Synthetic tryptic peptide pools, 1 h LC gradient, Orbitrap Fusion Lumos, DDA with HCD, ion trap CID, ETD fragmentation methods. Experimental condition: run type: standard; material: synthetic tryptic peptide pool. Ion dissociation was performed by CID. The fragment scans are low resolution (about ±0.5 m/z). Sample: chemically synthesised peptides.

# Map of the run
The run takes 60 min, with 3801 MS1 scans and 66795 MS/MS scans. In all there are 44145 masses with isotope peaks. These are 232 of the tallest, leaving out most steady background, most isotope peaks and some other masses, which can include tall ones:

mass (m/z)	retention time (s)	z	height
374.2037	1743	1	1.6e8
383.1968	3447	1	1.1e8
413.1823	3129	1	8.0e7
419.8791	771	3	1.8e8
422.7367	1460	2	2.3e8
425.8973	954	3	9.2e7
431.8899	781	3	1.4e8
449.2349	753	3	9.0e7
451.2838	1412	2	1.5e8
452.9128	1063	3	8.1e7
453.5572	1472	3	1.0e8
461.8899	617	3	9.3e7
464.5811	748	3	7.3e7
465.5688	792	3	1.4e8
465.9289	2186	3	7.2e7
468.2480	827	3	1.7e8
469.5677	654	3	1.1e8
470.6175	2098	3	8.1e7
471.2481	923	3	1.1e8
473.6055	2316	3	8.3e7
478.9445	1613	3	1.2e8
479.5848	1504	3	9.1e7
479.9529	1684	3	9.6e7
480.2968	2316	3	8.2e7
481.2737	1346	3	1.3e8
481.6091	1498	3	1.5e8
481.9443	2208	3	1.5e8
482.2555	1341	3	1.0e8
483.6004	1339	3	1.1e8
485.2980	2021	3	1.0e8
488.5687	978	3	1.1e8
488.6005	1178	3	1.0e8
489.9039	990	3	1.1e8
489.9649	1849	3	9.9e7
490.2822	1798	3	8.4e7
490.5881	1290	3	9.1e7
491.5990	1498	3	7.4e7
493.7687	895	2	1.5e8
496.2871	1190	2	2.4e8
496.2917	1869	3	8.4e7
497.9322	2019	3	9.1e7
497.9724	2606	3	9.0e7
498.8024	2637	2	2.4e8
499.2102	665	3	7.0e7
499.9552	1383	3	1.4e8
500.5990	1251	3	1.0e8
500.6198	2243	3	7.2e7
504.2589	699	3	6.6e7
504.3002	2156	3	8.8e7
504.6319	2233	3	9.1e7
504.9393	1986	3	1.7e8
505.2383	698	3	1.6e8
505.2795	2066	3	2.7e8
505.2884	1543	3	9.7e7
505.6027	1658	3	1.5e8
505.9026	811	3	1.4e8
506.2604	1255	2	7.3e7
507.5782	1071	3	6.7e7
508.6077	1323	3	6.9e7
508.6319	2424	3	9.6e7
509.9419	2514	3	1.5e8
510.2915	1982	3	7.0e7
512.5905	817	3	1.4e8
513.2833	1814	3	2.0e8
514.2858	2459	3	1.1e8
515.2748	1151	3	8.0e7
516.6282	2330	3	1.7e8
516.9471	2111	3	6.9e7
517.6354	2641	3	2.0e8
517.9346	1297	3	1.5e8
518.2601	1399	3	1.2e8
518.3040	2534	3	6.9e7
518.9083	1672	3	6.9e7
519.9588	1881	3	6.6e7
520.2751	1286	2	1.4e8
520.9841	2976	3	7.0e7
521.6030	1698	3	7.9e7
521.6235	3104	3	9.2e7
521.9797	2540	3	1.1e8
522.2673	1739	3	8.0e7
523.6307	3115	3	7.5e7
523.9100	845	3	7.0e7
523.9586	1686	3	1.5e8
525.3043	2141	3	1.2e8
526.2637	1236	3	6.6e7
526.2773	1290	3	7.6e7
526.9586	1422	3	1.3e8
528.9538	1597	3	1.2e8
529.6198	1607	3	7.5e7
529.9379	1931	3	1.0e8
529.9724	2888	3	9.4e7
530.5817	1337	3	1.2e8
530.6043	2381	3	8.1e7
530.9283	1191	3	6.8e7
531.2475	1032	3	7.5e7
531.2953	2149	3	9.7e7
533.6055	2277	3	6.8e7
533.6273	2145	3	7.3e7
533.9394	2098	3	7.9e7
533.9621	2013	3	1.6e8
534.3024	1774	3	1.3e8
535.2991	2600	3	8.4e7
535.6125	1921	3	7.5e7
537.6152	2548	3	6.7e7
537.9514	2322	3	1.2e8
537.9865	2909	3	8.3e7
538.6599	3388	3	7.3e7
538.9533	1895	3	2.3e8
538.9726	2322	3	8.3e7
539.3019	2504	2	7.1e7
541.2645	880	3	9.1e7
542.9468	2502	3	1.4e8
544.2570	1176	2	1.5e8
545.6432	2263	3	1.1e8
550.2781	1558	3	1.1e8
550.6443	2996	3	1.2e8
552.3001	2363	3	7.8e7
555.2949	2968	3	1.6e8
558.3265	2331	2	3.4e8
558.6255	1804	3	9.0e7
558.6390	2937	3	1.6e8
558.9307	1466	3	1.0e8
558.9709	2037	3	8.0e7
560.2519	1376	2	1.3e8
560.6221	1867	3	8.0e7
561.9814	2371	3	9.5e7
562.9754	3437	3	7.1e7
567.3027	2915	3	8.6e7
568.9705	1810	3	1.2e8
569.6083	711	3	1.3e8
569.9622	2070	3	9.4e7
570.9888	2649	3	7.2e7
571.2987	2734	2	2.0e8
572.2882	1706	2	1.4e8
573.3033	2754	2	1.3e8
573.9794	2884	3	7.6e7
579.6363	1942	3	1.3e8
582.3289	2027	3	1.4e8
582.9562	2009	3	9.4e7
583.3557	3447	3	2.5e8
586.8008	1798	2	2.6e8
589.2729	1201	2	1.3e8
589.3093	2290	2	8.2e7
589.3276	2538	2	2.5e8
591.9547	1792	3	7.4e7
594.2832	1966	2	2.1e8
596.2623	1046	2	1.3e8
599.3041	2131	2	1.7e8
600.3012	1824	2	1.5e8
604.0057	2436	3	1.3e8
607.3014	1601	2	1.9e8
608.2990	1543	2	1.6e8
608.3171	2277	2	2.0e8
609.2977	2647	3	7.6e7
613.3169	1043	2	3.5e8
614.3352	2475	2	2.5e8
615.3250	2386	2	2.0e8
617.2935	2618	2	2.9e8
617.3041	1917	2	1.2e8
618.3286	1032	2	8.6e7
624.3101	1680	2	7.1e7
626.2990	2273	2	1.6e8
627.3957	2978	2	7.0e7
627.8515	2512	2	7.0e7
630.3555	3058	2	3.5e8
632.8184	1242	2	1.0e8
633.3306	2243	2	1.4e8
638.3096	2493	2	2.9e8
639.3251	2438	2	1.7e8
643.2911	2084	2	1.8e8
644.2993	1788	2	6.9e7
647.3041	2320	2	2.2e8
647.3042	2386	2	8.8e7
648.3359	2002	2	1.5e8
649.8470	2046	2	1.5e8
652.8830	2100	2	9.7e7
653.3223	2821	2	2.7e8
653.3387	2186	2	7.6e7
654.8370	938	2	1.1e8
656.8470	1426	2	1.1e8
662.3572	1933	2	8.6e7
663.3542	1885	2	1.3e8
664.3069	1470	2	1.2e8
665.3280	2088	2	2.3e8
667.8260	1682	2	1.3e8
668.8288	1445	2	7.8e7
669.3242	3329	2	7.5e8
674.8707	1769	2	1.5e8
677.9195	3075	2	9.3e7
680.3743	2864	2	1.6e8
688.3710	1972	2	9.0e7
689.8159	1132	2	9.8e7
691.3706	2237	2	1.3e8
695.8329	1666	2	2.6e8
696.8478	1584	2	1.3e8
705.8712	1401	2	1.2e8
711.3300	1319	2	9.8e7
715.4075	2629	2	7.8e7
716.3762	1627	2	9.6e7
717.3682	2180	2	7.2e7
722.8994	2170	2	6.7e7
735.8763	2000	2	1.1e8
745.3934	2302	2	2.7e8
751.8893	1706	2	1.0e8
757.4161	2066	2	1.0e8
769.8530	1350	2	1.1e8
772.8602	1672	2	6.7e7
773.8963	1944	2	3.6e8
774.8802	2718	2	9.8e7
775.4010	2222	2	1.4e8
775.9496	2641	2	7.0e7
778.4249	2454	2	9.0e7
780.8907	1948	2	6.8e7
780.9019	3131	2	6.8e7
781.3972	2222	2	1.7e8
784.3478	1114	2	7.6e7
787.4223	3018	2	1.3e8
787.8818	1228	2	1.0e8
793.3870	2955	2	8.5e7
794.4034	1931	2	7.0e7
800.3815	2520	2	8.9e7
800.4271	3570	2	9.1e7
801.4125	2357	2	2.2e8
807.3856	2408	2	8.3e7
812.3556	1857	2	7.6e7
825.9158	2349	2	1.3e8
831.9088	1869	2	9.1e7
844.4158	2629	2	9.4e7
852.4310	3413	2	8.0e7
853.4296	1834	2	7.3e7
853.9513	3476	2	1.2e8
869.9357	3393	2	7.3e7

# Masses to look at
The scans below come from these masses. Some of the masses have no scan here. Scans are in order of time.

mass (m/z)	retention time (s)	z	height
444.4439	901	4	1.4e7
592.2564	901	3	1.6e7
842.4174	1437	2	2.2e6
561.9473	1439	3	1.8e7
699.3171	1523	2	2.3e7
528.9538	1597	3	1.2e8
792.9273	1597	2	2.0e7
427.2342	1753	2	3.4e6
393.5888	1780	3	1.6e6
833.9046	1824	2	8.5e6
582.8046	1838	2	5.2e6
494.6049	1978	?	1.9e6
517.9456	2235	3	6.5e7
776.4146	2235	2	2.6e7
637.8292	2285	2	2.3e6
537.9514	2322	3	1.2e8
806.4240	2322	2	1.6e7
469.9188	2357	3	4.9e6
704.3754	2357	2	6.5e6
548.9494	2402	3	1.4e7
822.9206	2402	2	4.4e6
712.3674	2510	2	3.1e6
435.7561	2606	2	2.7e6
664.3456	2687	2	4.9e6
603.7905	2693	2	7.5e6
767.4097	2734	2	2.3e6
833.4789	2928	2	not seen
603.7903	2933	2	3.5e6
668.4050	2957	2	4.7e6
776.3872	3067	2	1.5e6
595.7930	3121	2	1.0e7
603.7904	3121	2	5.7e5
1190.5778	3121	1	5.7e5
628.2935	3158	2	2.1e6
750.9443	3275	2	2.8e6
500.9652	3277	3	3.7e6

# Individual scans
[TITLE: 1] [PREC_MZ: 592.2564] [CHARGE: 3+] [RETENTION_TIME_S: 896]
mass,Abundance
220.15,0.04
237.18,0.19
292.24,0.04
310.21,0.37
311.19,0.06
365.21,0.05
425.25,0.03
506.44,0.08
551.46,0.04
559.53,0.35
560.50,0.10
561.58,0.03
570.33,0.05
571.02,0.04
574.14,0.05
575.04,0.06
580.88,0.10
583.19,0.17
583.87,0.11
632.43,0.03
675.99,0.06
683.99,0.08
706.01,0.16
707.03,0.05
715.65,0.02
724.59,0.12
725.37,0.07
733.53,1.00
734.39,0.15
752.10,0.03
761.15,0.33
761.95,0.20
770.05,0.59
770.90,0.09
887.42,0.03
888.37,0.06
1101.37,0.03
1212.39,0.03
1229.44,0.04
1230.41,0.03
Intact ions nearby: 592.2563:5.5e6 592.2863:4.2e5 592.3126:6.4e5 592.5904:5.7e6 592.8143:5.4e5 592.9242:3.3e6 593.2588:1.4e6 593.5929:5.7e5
Identified fragments: y2 = 310.21, y3 = 425.25, y7 = 888.37, y10++ = 632.43, y11++ = 706.01, y12++ = 770.05, y13+++ = 559.53, b2 = 237.18, b3 = 365.21, b7 = 887.42, b9++ = 575.04, b11++ = 675.99, b12++ = 733.53, y2-H2O = 292.24, b12-H2O++ = 724.59
What it could be:
  VHQFC(cam)SKTC(cam)SDDYK: 0.99

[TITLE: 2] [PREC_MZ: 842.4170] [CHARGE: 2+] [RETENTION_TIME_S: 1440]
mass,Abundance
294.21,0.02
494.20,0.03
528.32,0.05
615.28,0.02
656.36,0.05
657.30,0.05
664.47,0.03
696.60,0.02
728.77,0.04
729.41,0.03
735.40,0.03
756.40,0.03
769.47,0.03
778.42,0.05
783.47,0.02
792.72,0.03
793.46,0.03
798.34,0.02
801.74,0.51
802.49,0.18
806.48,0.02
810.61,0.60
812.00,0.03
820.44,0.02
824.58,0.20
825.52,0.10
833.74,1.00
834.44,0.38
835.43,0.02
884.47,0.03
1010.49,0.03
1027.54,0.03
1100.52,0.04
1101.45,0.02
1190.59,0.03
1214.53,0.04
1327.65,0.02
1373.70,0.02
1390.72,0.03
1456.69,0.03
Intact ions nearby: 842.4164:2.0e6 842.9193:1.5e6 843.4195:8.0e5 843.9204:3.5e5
Identified fragments: y2 = 294.21, y4 = 494.20, y5 = 657.30, y6 = 756.40, y7 = 884.47, y9 = 1100.52, y10 = 1214.53, y11 = 1327.65, y11++ = 664.47, y12 = 1456.69, y12++ = 728.77, y13++ = 778.42, b9 = 1027.54, b10 = 1190.59, b12 = 1390.72, b7-NH3 = 783.47, b9-NH3 = 1010.49, b12-NH3 = 1373.70, precursor-H2O++ = 833.74, y9 isotope = 1101.45
What it could be:
  QVELNSEKVYAEM(ox)K: 0.99

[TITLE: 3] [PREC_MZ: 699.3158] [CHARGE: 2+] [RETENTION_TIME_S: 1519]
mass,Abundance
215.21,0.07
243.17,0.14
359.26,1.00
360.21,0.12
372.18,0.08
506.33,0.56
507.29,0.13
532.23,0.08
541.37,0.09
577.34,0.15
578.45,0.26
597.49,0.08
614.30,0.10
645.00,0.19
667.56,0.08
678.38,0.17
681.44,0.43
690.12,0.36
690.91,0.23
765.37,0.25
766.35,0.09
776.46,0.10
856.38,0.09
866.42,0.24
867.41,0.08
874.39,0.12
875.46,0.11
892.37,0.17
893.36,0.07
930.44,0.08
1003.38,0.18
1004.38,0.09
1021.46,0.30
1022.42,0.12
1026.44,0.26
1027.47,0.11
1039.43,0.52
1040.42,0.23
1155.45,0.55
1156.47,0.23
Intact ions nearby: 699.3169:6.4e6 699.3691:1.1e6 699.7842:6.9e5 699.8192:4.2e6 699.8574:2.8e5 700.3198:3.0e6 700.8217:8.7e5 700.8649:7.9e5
Identified fragments: y3 = 359.26, y4 = 506.33, y5 = 577.34, y6 = 678.38, y7 = 765.37, y8 = 866.42, y9 = 1026.44, y10 = 1155.45, y10++ = 578.45, b2 = 243.17, b3 = 372.18, b4 = 532.23, b8 = 892.37, b9 = 1039.43, b8-H2O = 874.39, b9-H2O = 1021.46, a2 = 215.21, precursor-H2O++ = 690.12, y3 isotope = 360.21, y4 isotope = 507.29, y7 isotope = 766.35, y8 isotope = 867.41, b8 isotope = 893.36, b9-H2O isotope = 1022.42, y9 isotope = 1027.47, b9 isotope = 1040.42, y10 isotope = 1156.47
What it could be:
  LEEC(cam)TSTAFPDK: 0.99

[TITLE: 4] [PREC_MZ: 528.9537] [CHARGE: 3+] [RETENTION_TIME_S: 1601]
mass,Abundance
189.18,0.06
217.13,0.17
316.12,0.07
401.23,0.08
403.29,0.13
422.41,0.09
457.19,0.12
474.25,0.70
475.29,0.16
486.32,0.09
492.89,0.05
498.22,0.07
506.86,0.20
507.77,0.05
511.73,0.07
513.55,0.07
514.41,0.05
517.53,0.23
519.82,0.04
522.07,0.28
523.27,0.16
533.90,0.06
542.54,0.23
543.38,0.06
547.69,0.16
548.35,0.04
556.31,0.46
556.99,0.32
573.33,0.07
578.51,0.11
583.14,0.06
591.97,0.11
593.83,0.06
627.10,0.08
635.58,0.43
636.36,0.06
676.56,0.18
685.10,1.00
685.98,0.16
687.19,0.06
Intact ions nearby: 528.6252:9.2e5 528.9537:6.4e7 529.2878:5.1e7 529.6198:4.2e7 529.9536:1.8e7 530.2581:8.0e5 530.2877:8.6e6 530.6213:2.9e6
Identified fragments: y3 = 403.29, y4 = 474.25, y5 = 573.33, y7++ = 422.41, y8++ = 486.32, y9++ = 522.07, y10++ = 578.51, y11++ = 635.58, y12++ = 685.10, b2 = 217.13, b3 = 316.12, b9++ = 506.86, b10++ = 556.31, b11++ = 591.97, a2 = 189.18, y12+++ or y4-NH3 = 457.19, y4 isotope = 475.29
What it could be:
  SEVNLAQRNVALDR: 0.99

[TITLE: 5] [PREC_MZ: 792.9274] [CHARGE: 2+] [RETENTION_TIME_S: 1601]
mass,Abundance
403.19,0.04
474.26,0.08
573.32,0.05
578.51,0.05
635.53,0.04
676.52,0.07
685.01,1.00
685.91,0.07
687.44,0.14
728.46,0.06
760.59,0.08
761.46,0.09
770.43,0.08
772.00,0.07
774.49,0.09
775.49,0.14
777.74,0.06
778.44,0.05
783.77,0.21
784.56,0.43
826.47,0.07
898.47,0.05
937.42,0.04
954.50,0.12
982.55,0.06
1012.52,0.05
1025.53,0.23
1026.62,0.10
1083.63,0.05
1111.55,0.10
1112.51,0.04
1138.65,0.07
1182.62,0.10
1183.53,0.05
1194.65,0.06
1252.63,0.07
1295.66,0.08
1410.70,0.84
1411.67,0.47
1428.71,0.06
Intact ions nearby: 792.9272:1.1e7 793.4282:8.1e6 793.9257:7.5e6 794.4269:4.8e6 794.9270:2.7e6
The same neutral mass as scan 4, in a different charge state and at about the same time. Recurring here: that scan's y3, y4, y5, y10++, y11++ and y12++.
Identified fragments: y3 = 403.19, y4 = 474.26, y5 = 573.32, y6 = 687.44, y10++ = 578.51, y11++ = 635.53, y12++ = 685.01, b8 = 898.47, b9 = 1012.52, b10 = 1111.55, b11 = 1182.62, b12 = 1295.66, b13 = 1410.70, y7-NH3 = 826.47, y8-NH3 = 954.50, y9-NH3 = 1025.53, y10-NH3 = 1138.65, y11-NH3 = 1252.63, a10 = 1083.63, precursor-H2O++ = 783.77, y9-NH3 isotope = 1026.62, b10 isotope = 1112.51, b11 isotope = 1183.53, b13 isotope = 1411.67
What it could be:
  SEVNLAQRNVALDR: 0.99

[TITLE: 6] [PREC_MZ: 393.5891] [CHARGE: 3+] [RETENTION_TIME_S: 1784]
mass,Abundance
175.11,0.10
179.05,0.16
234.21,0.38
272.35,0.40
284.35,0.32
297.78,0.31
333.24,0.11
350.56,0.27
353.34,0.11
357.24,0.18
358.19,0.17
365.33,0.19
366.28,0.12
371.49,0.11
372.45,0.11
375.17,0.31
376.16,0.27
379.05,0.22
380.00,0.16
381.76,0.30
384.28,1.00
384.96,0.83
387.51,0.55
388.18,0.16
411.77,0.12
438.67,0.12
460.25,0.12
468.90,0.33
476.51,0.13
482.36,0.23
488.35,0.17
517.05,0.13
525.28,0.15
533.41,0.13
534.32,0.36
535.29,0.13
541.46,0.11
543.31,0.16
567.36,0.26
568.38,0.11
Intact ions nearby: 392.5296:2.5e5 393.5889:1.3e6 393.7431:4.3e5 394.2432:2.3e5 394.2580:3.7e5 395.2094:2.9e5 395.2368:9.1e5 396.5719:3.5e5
Identified fragments: none
What it could be: no confident match

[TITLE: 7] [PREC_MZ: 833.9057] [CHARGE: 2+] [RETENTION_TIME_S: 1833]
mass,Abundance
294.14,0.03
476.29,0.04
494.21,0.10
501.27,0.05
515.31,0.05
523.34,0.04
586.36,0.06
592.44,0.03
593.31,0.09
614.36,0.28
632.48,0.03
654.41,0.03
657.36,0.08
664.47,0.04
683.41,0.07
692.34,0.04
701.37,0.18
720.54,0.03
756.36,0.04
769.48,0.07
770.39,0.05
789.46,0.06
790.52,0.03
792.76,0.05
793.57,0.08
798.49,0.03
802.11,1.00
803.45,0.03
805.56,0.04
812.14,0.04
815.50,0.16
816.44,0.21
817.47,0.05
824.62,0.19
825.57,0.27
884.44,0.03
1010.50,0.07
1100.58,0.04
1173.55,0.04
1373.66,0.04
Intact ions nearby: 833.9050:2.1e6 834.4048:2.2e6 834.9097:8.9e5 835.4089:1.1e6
Compared with scan 2, the neutral mass is about 17.02 Da lighter. The peaks in common include scan 2's y2, y4, y5, y6, y7, y9 and y11++. Shifted by that mass: that scan's b9 to 1010.50, b10 to 1173.55, b12 to 1373.66.
Identified fragments: y2 = 294.14, y4 = 494.21, y5 = 657.36, y6 = 756.36, y7 = 884.44, y9 = 1100.58, y11++ = 664.47, b6 = 654.41, b9 = 1010.50, b10 = 1173.55, b12 = 1373.66, y4-H2O = 476.29, precursor-H2O++ = 824.62
What it could be:
  (pyro)-QVELNSEKVYAEM(ox)K: 0.99

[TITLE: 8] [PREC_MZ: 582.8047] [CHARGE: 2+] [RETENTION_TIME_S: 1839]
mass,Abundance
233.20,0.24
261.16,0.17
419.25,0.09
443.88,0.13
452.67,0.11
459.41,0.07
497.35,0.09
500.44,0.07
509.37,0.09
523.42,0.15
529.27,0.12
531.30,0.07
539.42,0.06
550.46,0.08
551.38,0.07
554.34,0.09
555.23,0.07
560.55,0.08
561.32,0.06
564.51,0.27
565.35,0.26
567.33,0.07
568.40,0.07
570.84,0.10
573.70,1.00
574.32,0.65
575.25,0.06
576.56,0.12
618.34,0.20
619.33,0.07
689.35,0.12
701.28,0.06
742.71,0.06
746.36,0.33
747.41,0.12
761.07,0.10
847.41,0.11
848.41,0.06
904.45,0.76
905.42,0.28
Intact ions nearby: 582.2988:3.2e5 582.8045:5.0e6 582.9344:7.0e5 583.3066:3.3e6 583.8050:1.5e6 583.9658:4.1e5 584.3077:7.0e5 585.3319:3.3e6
Identified fragments: y5 = 531.30, y6 = 618.34, y7 = 689.35, y8 = 746.36, y9 = 847.41, y10 = 904.45, y10++ = 452.67, y11++ = 509.37, b2 = 261.16, b4 = 419.25, y10-H2O++ = 443.88, y11-H2O++ = 500.44, b6-H2O = 529.27, a2 = 233.20, precursor-H2O++ = 573.70, y6 isotope = 619.33, y8 isotope = 747.41, y9 isotope = 848.41, y10 isotope = 905.42
What it could be:
  FLGTGASDLAGR: 0.99

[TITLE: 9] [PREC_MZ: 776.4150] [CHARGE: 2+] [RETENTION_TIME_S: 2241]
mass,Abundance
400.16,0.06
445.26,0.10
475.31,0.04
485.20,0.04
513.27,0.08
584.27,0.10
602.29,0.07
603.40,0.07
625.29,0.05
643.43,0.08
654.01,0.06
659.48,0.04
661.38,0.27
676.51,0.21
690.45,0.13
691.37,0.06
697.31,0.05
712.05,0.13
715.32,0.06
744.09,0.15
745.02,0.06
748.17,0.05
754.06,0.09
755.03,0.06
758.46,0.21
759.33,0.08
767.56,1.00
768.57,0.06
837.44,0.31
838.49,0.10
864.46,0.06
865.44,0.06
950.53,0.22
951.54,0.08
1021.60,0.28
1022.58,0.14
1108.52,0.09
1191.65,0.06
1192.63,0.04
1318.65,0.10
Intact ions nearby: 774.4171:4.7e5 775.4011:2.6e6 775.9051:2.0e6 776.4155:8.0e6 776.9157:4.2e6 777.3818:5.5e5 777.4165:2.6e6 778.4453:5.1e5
Identified fragments: y4 = 475.31, y5 = 603.40, y6 = 690.45, y7 = 837.44, y8 = 950.53, y9 = 1021.60, y11 = 1191.65, y12++ = 676.51, y13++ = 712.05, b6 = 602.29, b7 = 715.32, b12 = 1318.65, b4-H2O = 400.16, b5-H2O = 513.27, b6-H2O = 584.27, b7-H2O = 697.31, precursor-H2O++ = 767.56, y6 isotope = 691.37, y7 isotope = 838.49, y8 isotope = 951.54, y9 isotope = 1022.58, y11 isotope = 1192.63
What it could be:
  EAC(cam)GLAIFSKQISK: 0.99

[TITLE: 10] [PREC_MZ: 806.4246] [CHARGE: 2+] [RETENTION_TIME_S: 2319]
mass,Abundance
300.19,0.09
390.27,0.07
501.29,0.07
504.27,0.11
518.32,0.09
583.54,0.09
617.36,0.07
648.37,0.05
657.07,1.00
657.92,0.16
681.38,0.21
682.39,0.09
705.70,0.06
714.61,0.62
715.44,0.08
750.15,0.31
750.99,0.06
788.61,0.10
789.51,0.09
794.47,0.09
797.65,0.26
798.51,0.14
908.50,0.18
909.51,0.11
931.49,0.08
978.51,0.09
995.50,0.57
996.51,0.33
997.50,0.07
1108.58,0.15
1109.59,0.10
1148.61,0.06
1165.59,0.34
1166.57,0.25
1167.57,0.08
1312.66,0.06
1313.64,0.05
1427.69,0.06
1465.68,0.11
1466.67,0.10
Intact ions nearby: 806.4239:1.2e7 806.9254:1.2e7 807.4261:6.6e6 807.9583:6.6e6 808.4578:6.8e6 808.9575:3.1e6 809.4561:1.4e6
Identified fragments: y3 = 390.27, y4 = 518.32, y5 = 681.38, y6 = 794.47, y7 = 908.50, y8 = 995.50, y9 = 1108.58, y10 = 1165.59, y10++ = 583.54, y11 = 1312.66, y11++ = 657.07, y12 = 1427.69, y12++ = 714.61, y13++ = 750.15, b3 = 300.19, b5 = 504.27, b6 = 617.36, b9 = 931.49, b13 = 1465.68, y4-NH3 = 501.29, y8-NH3 = 978.51, y10-NH3 = 1148.61, precursor-H2O++ = 797.65, y5 isotope = 682.39, y7 isotope = 909.51, y8 isotope = 996.51, y9 isotope = 1109.59, y10 isotope = 1166.57, y11 isotope = 1313.64, b13 isotope = 1466.67
What it could be:
  IADFGLSNLYQKDK: 0.99

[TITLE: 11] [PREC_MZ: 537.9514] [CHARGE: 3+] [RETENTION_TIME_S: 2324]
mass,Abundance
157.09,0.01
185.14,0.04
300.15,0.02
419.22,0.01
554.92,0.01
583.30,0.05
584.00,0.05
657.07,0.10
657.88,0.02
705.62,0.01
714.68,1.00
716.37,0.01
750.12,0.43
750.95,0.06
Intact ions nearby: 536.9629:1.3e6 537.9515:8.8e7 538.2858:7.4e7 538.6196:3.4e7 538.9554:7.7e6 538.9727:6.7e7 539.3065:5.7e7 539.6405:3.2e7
Same neutral mass as scan 10, in a different charge state and at about the same time. Shared peaks include scan 10's b3, y10++, y11++, y12++ and y13++.
Identified fragments: y10++ = 583.30, y11++ = 657.07, y12++ = 714.68, y13++ = 750.12, b2 = 185.14, b3 = 300.15
What it could be:
  IADFGLSNLYQKDK: 0.90

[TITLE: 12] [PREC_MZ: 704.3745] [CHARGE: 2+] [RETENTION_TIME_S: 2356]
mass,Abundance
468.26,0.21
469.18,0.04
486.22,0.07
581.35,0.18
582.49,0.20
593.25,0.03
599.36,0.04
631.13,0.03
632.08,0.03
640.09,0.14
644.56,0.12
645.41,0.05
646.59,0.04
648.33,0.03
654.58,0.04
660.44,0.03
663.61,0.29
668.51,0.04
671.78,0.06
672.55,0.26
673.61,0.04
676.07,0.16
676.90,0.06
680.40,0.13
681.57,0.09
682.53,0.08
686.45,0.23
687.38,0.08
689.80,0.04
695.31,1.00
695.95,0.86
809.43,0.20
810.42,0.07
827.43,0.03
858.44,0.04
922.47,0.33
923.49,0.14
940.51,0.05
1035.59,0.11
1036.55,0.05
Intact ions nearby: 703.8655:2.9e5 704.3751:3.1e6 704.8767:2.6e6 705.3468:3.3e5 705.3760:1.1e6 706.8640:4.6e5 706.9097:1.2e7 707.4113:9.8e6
Identified fragments: y6 = 680.40, y7 = 809.43, y8 = 922.47, y9 = 1035.59, y10++ = 582.49, y11++ = 640.09, b4 = 486.22, b5 = 599.36, b7 = 827.43, b8 = 940.51, y4 or b4-H2O = 468.26, y5 or b5-H2O = 581.35, precursor-H2O++ = 695.31, y9 isotope = 1036.55
What it could be:
  EDKILEVLSM(ox)SK: 0.99

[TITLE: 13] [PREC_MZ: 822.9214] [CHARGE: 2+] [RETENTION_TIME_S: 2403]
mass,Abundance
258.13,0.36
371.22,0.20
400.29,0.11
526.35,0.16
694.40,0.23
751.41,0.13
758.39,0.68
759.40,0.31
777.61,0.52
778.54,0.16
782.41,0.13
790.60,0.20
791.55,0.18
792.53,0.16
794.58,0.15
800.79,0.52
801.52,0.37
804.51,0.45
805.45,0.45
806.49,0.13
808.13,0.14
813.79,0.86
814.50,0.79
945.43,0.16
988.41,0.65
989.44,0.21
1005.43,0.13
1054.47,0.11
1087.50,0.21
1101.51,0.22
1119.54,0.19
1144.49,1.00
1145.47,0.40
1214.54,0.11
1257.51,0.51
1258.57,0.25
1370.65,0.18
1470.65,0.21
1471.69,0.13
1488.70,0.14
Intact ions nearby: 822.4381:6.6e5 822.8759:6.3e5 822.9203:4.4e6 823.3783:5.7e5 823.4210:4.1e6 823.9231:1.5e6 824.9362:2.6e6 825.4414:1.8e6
Identified fragments: y4 = 526.35, y7 = 1005.43, y11++ = 694.40, b2 = 258.13, b3 = 371.22, b9 = 1119.54, b12 = 1470.65, y8-NH3 = 1087.50, y11-NH3 = 1370.65, b8-H2O = 945.43, b9-H2O = 1101.51, precursor-H2O++ = 813.79, b12 isotope = 1471.69
What it could be:
  AWILGVYC(cam)RTYSR: 0.85
  another sequence or form: 0.15

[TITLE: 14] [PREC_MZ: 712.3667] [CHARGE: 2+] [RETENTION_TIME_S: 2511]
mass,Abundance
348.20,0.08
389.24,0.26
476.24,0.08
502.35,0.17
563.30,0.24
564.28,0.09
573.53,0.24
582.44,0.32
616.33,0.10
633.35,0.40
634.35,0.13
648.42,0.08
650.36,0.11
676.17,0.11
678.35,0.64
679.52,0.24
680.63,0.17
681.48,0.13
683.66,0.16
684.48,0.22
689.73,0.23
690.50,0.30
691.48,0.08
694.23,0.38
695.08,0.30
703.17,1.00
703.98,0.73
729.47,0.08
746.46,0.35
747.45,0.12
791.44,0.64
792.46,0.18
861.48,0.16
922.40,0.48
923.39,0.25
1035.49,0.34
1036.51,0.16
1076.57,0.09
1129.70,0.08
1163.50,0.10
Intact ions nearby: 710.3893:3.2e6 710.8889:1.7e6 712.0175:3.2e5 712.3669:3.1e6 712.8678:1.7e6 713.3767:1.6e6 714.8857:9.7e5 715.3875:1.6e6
Identified fragments: y3 = 348.20, y4 = 476.24, y5 = 563.30, y6 = 678.35, y7 = 791.44, y8 = 922.40, y9 = 1035.49, y10 = 1163.50, y10++ = 582.44, b3 = 389.24, b4 = 502.35, b5 = 633.35, b6 = 746.46, b7 = 861.48, b9 = 1076.57, b5-NH3 = 616.33, b6-NH3 = 729.47, precursor-H2O++ = 703.17, y5 isotope = 564.28, b5 isotope = 634.35, y6 isotope = 679.52, b6 isotope = 747.45, y7 isotope = 792.46, y8 isotope = 923.39, y9 isotope = 1036.51
What it could be:
  FLQLMIDSQNSK: 0.99

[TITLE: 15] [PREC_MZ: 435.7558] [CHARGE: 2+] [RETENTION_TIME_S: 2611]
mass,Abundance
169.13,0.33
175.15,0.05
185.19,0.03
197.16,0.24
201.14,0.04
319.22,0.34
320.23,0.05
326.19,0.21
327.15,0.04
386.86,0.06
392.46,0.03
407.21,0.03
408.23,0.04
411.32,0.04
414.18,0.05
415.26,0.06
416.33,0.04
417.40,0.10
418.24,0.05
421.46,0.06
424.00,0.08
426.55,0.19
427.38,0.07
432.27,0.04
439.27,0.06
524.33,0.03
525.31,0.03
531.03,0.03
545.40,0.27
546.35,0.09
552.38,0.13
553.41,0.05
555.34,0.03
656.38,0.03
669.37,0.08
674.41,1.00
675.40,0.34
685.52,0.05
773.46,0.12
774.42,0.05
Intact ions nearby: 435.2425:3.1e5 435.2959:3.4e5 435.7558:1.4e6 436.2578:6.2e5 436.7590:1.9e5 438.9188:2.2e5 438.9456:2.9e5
Identified fragments: y1 = 175.15, y3 = 319.22, y4 = 432.27, y5 = 545.40, y6 = 674.41, y7 = 773.46, b2 = 197.16, b3 = 326.19, b4 = 439.27, b5 = 552.38, y4-H2O = 414.18, y4-NH3 = 415.26, y6-H2O = 656.38, a2 = 169.13, a4 = 411.32, a5 = 524.33, precursor-H2O++ = 426.55, y5 isotope = 546.35, b5 isotope = 553.41, y6 isotope = 675.40, y7 isotope = 774.42
What it could be:
  PVELLGSR: 0.99

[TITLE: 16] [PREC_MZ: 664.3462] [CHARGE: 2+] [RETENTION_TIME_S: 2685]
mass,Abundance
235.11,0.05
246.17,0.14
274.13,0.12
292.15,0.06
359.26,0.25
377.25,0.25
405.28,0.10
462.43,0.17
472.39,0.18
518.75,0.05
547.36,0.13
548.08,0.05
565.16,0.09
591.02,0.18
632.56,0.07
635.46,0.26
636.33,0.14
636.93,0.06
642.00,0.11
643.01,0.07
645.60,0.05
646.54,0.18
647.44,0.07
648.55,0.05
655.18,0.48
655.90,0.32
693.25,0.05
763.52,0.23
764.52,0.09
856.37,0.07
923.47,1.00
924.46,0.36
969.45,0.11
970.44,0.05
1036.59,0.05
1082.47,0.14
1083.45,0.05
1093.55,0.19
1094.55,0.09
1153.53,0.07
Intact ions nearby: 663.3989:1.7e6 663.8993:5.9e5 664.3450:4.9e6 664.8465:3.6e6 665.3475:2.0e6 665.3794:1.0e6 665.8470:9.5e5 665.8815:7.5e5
Identified fragments: y2 = 246.17, y3 = 359.26, y4 = 472.39, y5 = 635.46, y6 = 763.52, y7 = 923.47, y7++ = 462.43, y8 = 1036.59, y8++ = 518.75, y9 = 1093.55, y10++ = 591.02, b2 = 235.11, b3 = 292.15, b4 = 405.28, b5 = 565.16, b6 = 693.25, b7 = 856.37, b8 = 969.45, b9 = 1082.47, b10 = 1153.53, b3-H2O = 274.13, a4 = 377.25, y9++ or b5-H2O = 547.36, precursor-H2O++ = 655.18, y6 isotope = 764.52, y7 isotope = 924.46, b8 isotope = 970.44, b9 isotope = 1083.45, y9 isotope = 1094.55
What it could be:
  FSGIC(cam)QYLLAR: 0.99

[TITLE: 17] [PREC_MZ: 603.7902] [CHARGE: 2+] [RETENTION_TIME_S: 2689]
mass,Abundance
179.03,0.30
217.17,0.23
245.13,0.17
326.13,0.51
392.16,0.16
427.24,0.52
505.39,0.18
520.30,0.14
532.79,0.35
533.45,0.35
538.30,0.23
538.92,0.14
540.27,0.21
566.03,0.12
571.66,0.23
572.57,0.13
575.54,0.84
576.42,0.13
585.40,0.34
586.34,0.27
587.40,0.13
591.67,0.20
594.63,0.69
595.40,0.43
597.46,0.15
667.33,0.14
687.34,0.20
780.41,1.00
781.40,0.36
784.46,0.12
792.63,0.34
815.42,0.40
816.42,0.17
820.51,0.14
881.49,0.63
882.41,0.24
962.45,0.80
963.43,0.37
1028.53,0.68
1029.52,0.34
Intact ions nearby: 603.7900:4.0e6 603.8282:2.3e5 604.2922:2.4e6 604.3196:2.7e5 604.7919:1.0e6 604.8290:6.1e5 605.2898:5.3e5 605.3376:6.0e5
Identified fragments: y1 = 179.03, y2 = 326.13, y3 = 427.24, y4 = 540.27, y5 = 687.34, y6 = 815.42, y7 = 962.45, y8++ = 538.30, b2 = 245.13, b3 = 392.16, b4 = 520.30, b5 = 667.33, b6 = 780.41, b7 = 881.49, b8 = 1028.53, a2 = 217.17, precursor-H2O++ = 594.63, b6 isotope = 781.40, y6 isotope = 816.42, b7 isotope = 882.41, y7 isotope = 963.43, b8 isotope = 1029.52
What it could be:
  MLM(ox)KFLTFC(cam): 0.99

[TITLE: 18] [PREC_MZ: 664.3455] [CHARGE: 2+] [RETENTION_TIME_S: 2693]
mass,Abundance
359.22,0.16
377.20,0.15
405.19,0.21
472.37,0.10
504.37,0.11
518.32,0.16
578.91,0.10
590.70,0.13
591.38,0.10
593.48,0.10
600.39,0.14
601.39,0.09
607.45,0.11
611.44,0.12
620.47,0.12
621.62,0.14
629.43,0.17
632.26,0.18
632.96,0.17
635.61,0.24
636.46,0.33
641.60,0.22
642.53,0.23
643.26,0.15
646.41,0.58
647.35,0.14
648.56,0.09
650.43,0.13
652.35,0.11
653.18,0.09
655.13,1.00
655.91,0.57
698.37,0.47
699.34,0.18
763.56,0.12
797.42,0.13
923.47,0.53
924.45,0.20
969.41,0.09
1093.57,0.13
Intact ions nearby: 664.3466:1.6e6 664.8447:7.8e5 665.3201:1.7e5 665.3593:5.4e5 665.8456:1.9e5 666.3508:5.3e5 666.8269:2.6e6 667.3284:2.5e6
Same precursor as scan 16 and at about the same time. The peaks in common include scan 16's b4, b8, y3, y4, y6, y7 and y9.
Identified fragments: y3 = 359.22, y4 = 472.37, y6 = 763.56, y7 = 923.47, y9 = 1093.57, b4 = 405.19, b8 = 969.41, a4 = 377.20, precursor-H2O++ = 655.13, y7 isotope = 924.45
What it could be:
  FSGIC(cam)QYLLAR: 0.99

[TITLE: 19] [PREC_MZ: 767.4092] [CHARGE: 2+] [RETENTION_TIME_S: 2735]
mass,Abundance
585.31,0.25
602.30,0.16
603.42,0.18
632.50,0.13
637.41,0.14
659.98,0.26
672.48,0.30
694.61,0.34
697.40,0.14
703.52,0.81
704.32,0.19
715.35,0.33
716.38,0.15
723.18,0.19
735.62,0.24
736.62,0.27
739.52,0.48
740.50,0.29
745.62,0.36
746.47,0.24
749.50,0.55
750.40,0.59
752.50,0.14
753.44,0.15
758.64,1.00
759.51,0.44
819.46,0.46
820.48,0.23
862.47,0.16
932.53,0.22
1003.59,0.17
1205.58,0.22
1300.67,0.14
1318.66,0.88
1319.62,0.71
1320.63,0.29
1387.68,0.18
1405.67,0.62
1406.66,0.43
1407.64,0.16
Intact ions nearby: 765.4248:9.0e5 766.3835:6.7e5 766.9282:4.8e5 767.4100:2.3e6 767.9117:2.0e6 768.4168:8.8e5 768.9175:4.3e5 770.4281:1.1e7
Identified fragments: none
What it could be: no peptide assigned

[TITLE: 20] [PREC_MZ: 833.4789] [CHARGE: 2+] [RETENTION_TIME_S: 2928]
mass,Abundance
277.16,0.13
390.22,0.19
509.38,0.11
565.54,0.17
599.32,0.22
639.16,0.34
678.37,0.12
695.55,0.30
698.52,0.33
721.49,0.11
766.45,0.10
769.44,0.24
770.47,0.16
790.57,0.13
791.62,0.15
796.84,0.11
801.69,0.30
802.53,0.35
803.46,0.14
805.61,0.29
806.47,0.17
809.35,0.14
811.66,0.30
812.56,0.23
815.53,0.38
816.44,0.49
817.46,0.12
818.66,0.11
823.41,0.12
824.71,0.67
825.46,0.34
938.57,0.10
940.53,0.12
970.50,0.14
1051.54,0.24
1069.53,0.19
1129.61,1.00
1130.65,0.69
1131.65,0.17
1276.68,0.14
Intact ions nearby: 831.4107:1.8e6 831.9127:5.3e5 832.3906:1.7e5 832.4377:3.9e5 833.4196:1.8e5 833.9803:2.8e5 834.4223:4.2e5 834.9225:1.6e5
Identified fragments: y10 = 1129.61, y10++ = 565.54, y11 = 1276.68, y11++ = 639.16, y12++ = 695.55, b2 = 277.16, b3 = 390.22, b6 = 721.49, b7-H2O = 816.44, a4 = 509.38, precursor-H2O++ = 824.71, b7-H2O isotope = 817.46, y10 isotope = 1130.65
What it could be:
  YLLFPSLEVKELSK: 0.90

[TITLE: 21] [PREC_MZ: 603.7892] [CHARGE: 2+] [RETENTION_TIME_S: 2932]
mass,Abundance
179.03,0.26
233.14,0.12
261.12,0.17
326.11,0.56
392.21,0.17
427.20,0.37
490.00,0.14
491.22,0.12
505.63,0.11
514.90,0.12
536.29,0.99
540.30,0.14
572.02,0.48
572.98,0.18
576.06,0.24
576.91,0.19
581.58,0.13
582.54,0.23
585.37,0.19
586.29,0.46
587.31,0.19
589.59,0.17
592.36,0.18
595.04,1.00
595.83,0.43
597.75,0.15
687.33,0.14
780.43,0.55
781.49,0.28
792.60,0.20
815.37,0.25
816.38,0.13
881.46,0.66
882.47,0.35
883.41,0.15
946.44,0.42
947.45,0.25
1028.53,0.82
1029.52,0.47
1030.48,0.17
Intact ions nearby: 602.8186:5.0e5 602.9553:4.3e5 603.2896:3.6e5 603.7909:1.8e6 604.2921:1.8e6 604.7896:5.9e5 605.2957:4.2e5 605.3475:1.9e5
Same precursor as scan 17, but 4 min later. A modification may sit on another residue here, which would move the fragments between the two sites. Shared peaks include that scan's b7, b8, y1, y2, y3, y4, y5 and y6.
Identified fragments: y1 = 179.03, y2 = 326.11, y3 = 427.20, y4 = 540.30, y5 = 687.33, y6 = 815.37, y7 = 946.44, b2 = 261.12, b3 = 392.21, b6 = 780.43, b7 = 881.46, b8 = 1028.53, b8++ = 514.90, a2 = 233.14, precursor-H2O++ = 595.04, b6 isotope = 781.49, y6 isotope = 816.38, b7 isotope = 882.47, y7 isotope = 947.45, b8 isotope = 1029.52
What it could be:
  M(ox)LMKFLTFC(cam): 0.98

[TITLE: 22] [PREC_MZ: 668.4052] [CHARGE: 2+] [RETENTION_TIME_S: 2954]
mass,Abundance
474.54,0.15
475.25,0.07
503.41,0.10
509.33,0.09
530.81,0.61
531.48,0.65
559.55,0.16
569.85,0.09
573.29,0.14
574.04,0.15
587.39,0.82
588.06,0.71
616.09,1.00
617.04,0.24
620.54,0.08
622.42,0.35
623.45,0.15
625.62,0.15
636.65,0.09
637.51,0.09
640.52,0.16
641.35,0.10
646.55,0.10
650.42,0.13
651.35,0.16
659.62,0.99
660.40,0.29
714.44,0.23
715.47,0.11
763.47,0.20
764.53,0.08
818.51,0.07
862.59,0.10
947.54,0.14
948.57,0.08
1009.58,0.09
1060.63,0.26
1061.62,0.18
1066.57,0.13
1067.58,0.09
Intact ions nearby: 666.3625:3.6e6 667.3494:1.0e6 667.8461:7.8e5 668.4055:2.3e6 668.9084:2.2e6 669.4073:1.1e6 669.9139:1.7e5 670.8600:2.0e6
Identified fragments: y7 = 714.44, y11 = 1066.57, b5 = 509.33, b6 = 622.42, b8 = 818.51, b9 = 947.54, b10 = 1060.63, b10++ = 530.81, b11++ = 587.39, b12++ = 616.09, precursor-H2O++ = 659.62, b6 isotope = 623.45, y7 isotope = 715.47, b9 isotope = 948.57, b10 isotope = 1061.62, y11 isotope = 1067.58
What it could be:
  LRPAALPVELLGS: 0.99

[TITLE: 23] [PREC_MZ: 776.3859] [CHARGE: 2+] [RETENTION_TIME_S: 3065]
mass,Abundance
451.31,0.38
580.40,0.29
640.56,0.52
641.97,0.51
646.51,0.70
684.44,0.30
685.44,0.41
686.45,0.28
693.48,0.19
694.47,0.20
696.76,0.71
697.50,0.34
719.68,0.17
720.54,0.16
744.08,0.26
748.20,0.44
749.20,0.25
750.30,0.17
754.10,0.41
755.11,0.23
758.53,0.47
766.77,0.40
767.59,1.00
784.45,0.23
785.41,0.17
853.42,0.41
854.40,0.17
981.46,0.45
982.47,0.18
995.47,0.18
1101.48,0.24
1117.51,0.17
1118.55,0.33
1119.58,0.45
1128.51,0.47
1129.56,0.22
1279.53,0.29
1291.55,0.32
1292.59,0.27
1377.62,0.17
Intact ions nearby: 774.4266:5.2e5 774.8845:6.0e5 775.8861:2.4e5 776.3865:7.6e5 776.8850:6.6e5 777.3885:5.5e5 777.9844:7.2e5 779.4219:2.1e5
Identified fragments: y3 = 451.31, y4 = 580.40, y5 = 693.48, y6 = 853.42, y7 = 981.46, y8 = 1128.51, y9 = 1291.55, y9++ = 646.51, b8 = 1101.48, b10 = 1377.62, precursor-H2O++ = 767.59, y6 isotope = 854.40, y7 isotope = 982.47, y8 isotope = 1129.56, y9 isotope = 1292.59
What it could be:
  LFYFQC(cam)IEYIR: 0.99

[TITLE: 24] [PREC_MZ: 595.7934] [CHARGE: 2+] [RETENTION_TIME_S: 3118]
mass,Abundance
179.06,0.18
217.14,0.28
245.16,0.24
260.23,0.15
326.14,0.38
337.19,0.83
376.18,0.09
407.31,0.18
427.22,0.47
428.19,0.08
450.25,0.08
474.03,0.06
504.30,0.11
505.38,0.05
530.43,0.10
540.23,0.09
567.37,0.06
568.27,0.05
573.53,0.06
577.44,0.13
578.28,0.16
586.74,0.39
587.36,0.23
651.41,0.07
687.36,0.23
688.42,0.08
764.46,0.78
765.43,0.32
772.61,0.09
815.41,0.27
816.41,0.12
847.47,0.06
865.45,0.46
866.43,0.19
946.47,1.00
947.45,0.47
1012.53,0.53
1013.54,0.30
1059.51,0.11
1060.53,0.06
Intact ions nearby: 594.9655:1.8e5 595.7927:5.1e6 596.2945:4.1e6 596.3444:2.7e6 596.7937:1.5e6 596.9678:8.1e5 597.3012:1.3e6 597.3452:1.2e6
Relative to scan 21, this peptide measures about 15.99 Da lighter. Recurring here: that scan's y1, y2, y3, y4, y5, y6 and y7. Moved by the same mass: that scan's b2 to 245.16, b3 to 376.18, b6 to 764.46, b7 to 865.45, b8 to 1012.53.
Identified fragments: y1 = 179.06, y2 = 326.14, y3 = 427.22, y4 = 540.23, y5 = 687.36, y6 = 815.41, y7 = 946.47, y7++ = 474.03, y8 = 1059.51, y8++ = 530.43, b2 = 245.16, b3 = 376.18, b4 = 504.30, b5 = 651.41, b6 = 764.46, b7 = 865.45, b8 = 1012.53, b7-H2O = 847.47, a2 = 217.14, precursor-H2O++ = 586.74, y3 isotope = 428.19, y5 isotope = 688.42, b6 isotope = 765.43, y6 isotope = 816.41, b7 isotope = 866.43, y7 isotope = 947.45, b8 isotope = 1013.54, y8 isotope = 1060.53
What it could be:
  MLMKFLTFC(cam): 0.99

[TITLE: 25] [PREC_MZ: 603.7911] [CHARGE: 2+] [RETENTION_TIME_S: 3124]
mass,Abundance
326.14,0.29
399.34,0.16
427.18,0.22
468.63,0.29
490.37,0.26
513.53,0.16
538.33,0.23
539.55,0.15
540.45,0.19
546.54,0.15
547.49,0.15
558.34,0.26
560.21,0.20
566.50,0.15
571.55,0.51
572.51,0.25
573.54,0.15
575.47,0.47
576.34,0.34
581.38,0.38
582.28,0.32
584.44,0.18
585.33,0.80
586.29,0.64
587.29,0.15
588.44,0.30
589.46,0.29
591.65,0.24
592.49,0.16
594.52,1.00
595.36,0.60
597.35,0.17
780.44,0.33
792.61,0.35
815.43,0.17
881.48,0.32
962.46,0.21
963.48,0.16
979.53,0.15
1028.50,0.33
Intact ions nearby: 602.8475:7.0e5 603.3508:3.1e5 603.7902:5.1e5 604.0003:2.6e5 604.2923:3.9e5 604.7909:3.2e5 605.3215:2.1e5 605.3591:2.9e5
Same precursor as scan 17, but 7 min later. Shared peaks include that scan's b6, b7, b8, y2, y3, y6, y7 and y8++.
Identified fragments: y2 = 326.14, y3 = 427.18, y6 = 815.43, y7 = 962.46, y8++ = 538.33, b6 = 780.44, b7 = 881.48, b8 = 1028.50, y6-H2O++ = 399.34, precursor-H2O++ = 594.52, y7 isotope = 963.48
What it could be:
  MLM(ox)KFLTFC(cam): 0.95

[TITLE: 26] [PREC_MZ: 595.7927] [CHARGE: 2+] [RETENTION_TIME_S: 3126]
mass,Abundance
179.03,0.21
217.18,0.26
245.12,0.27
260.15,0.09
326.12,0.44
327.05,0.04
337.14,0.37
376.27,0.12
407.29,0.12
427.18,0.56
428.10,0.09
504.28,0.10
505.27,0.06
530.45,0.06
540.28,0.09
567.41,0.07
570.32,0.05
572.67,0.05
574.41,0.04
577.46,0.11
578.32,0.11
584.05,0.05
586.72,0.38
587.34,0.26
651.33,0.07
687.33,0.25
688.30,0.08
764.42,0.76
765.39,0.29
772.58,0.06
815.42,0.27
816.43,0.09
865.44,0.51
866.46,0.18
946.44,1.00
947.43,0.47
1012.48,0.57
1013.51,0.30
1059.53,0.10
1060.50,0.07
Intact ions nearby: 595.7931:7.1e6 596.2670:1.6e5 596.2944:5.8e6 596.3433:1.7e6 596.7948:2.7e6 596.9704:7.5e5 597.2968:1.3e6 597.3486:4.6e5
The same precursor as scan 24 and at about the same time. Shared peaks include scan 24's y2, y3, y4, y5, y6, y7, y8 and y8++.
Identified fragments: y1 = 179.03, y2 = 326.12, y3 = 427.18, y4 = 540.28, y5 = 687.33, y6 = 815.42, y7 = 946.44, y8 = 1059.53, y8++ = 530.45, b2 = 245.12, b3 = 376.27, b4 = 504.28, b5 = 651.33, b6 = 764.42, b7 = 865.44, b8 = 1012.48, a2 = 217.18, precursor-H2O++ = 586.72, y3 isotope = 428.10, y5 isotope = 688.30, b6 isotope = 765.39, y6 isotope = 816.43, b7 isotope = 866.46, y7 isotope = 947.43, b8 isotope = 1013.51, y8 isotope = 1060.50
What it could be:
  MLMKFLTFC(cam): 0.99

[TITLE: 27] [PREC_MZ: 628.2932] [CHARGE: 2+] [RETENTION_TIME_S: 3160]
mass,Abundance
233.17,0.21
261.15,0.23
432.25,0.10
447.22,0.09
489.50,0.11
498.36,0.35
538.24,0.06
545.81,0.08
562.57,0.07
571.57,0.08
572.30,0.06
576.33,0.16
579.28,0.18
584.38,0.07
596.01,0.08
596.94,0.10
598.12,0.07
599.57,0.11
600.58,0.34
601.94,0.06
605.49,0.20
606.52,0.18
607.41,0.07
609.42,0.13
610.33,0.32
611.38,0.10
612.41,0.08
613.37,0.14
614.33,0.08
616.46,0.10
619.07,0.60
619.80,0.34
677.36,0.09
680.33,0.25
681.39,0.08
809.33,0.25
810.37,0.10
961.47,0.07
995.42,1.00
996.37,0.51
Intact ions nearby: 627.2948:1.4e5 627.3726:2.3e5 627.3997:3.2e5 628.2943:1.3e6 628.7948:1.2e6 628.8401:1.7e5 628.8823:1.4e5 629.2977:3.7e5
Identified fragments: y3 = 432.25, y4 = 579.28, y5 = 680.33, y6 = 809.33, y7 = 995.42, y7++ = 498.36, b2 = 261.15, b3 = 447.22, b4 = 576.33, b5 = 677.36, b7 = 961.47, b8++ = 545.81, a2 = 233.17, precursor-H2O++ = 619.07, y5 isotope = 681.39, y6 isotope = 810.37, y7 isotope = 996.37
What it could be:
  LFWETFHEF: 0.99

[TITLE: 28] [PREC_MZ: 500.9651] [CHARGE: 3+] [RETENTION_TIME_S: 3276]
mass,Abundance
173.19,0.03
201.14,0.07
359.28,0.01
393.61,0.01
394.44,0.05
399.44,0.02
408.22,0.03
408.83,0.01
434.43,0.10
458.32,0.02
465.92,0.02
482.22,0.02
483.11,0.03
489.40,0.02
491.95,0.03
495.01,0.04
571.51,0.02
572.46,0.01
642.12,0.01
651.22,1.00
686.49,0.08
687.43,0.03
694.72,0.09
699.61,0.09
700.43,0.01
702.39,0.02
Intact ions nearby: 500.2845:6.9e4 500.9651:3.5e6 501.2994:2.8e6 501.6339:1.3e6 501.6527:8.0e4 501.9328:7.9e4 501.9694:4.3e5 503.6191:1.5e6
Identified fragments: y3 = 359.28, y4 = 458.32, y5 = 571.51, y6 = 686.49, y11++ = 651.22, y11+++ = 434.43, y12++ = 694.72, b2 = 201.14, b7++ = 408.22, b8++ = 465.92, a2 = 173.19, precursor-H2O+++ = 495.01, y6 isotope = 687.43
What it could be:
  ISPRDFVDLVLVK: 0.99

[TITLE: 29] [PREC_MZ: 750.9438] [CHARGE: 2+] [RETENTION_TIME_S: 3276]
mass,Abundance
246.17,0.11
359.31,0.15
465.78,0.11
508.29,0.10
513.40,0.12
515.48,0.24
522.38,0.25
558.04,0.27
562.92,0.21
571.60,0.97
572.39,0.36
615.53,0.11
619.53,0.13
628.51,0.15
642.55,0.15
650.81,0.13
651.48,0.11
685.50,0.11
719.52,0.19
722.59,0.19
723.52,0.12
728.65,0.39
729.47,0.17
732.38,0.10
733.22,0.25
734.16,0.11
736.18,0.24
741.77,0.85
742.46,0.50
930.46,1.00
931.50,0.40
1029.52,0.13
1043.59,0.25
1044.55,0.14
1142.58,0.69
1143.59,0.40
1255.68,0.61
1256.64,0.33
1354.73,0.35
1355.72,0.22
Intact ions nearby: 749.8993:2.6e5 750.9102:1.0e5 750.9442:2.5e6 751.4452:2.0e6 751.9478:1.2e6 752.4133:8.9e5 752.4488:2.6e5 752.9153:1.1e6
Same neutral mass as scan 28, at another charge and at about the same time. Shared peaks include that scan's b8++, y3 and y11++.
Identified fragments: y2 = 246.17, y3 = 359.31, y11++ = 650.81, b8 = 930.46, b8++ = 465.78, b9 = 1043.59, b9++ = 522.38, b10 = 1142.58, b11 = 1255.68, b11++ = 628.51, b12 = 1354.73, y9-H2O = 1029.52, y9-H2O++ = 515.48, y12-H2O++ = 685.50, precursor-H2O++ = 741.77, b8 isotope = 931.50, b9 isotope = 1044.55, b10 isotope = 1143.59, b11 isotope = 1256.64, b12 isotope = 1355.72
What it could be:
  ISPRDFVDLVLVK: 0.99

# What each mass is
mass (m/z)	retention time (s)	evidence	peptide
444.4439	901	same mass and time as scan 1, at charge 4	VHQFC(cam)SKTC(cam)SDDYK
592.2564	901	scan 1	VHQFC(cam)SKTC(cam)SDDYK
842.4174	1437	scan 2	QVELNSEKVYAEM(ox)K
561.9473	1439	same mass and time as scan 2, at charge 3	QVELNSEKVYAEM(ox)K
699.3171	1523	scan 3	LEEC(cam)TSTAFPDK
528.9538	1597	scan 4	SEVNLAQRNVALDR
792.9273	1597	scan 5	SEVNLAQRNVALDR
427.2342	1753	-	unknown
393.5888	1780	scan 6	unknown
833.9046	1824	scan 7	(pyro)-QVELNSEKVYAEM(ox)K
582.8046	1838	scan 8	FLGTGASDLAGR
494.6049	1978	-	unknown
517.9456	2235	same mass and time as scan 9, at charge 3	EAC(cam)GLAIFSKQISK
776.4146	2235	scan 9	EAC(cam)GLAIFSKQISK
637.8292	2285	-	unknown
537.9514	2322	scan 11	IADFGLSNLYQKDK
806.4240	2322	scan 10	IADFGLSNLYQKDK
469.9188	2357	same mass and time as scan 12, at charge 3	EDKILEVLSM(ox)SK
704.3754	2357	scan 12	EDKILEVLSM(ox)SK
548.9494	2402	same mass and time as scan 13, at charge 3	AWILGVYC(cam)RTYSR
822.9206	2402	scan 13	AWILGVYC(cam)RTYSR
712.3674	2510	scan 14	FLQLMIDSQNSK
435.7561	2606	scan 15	PVELLGSR
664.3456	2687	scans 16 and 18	FSGIC(cam)QYLLAR
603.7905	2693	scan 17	MLM(ox)KFLTFC(cam)
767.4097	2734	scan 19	unknown
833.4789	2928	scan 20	YLLFPSLEVKELSK
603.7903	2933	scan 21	M(ox)LMKFLTFC(cam)
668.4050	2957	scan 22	LRPAALPVELLGS
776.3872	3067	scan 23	LFYFQC(cam)IEYIR
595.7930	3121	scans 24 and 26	MLMKFLTFC(cam)
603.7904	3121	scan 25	MLM(ox)KFLTFC(cam)
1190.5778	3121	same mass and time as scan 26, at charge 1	MLMKFLTFC(cam)
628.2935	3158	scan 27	LFWETFHEF
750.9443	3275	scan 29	ISPRDFVDLVLVK
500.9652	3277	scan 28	ISPRDFVDLVLVK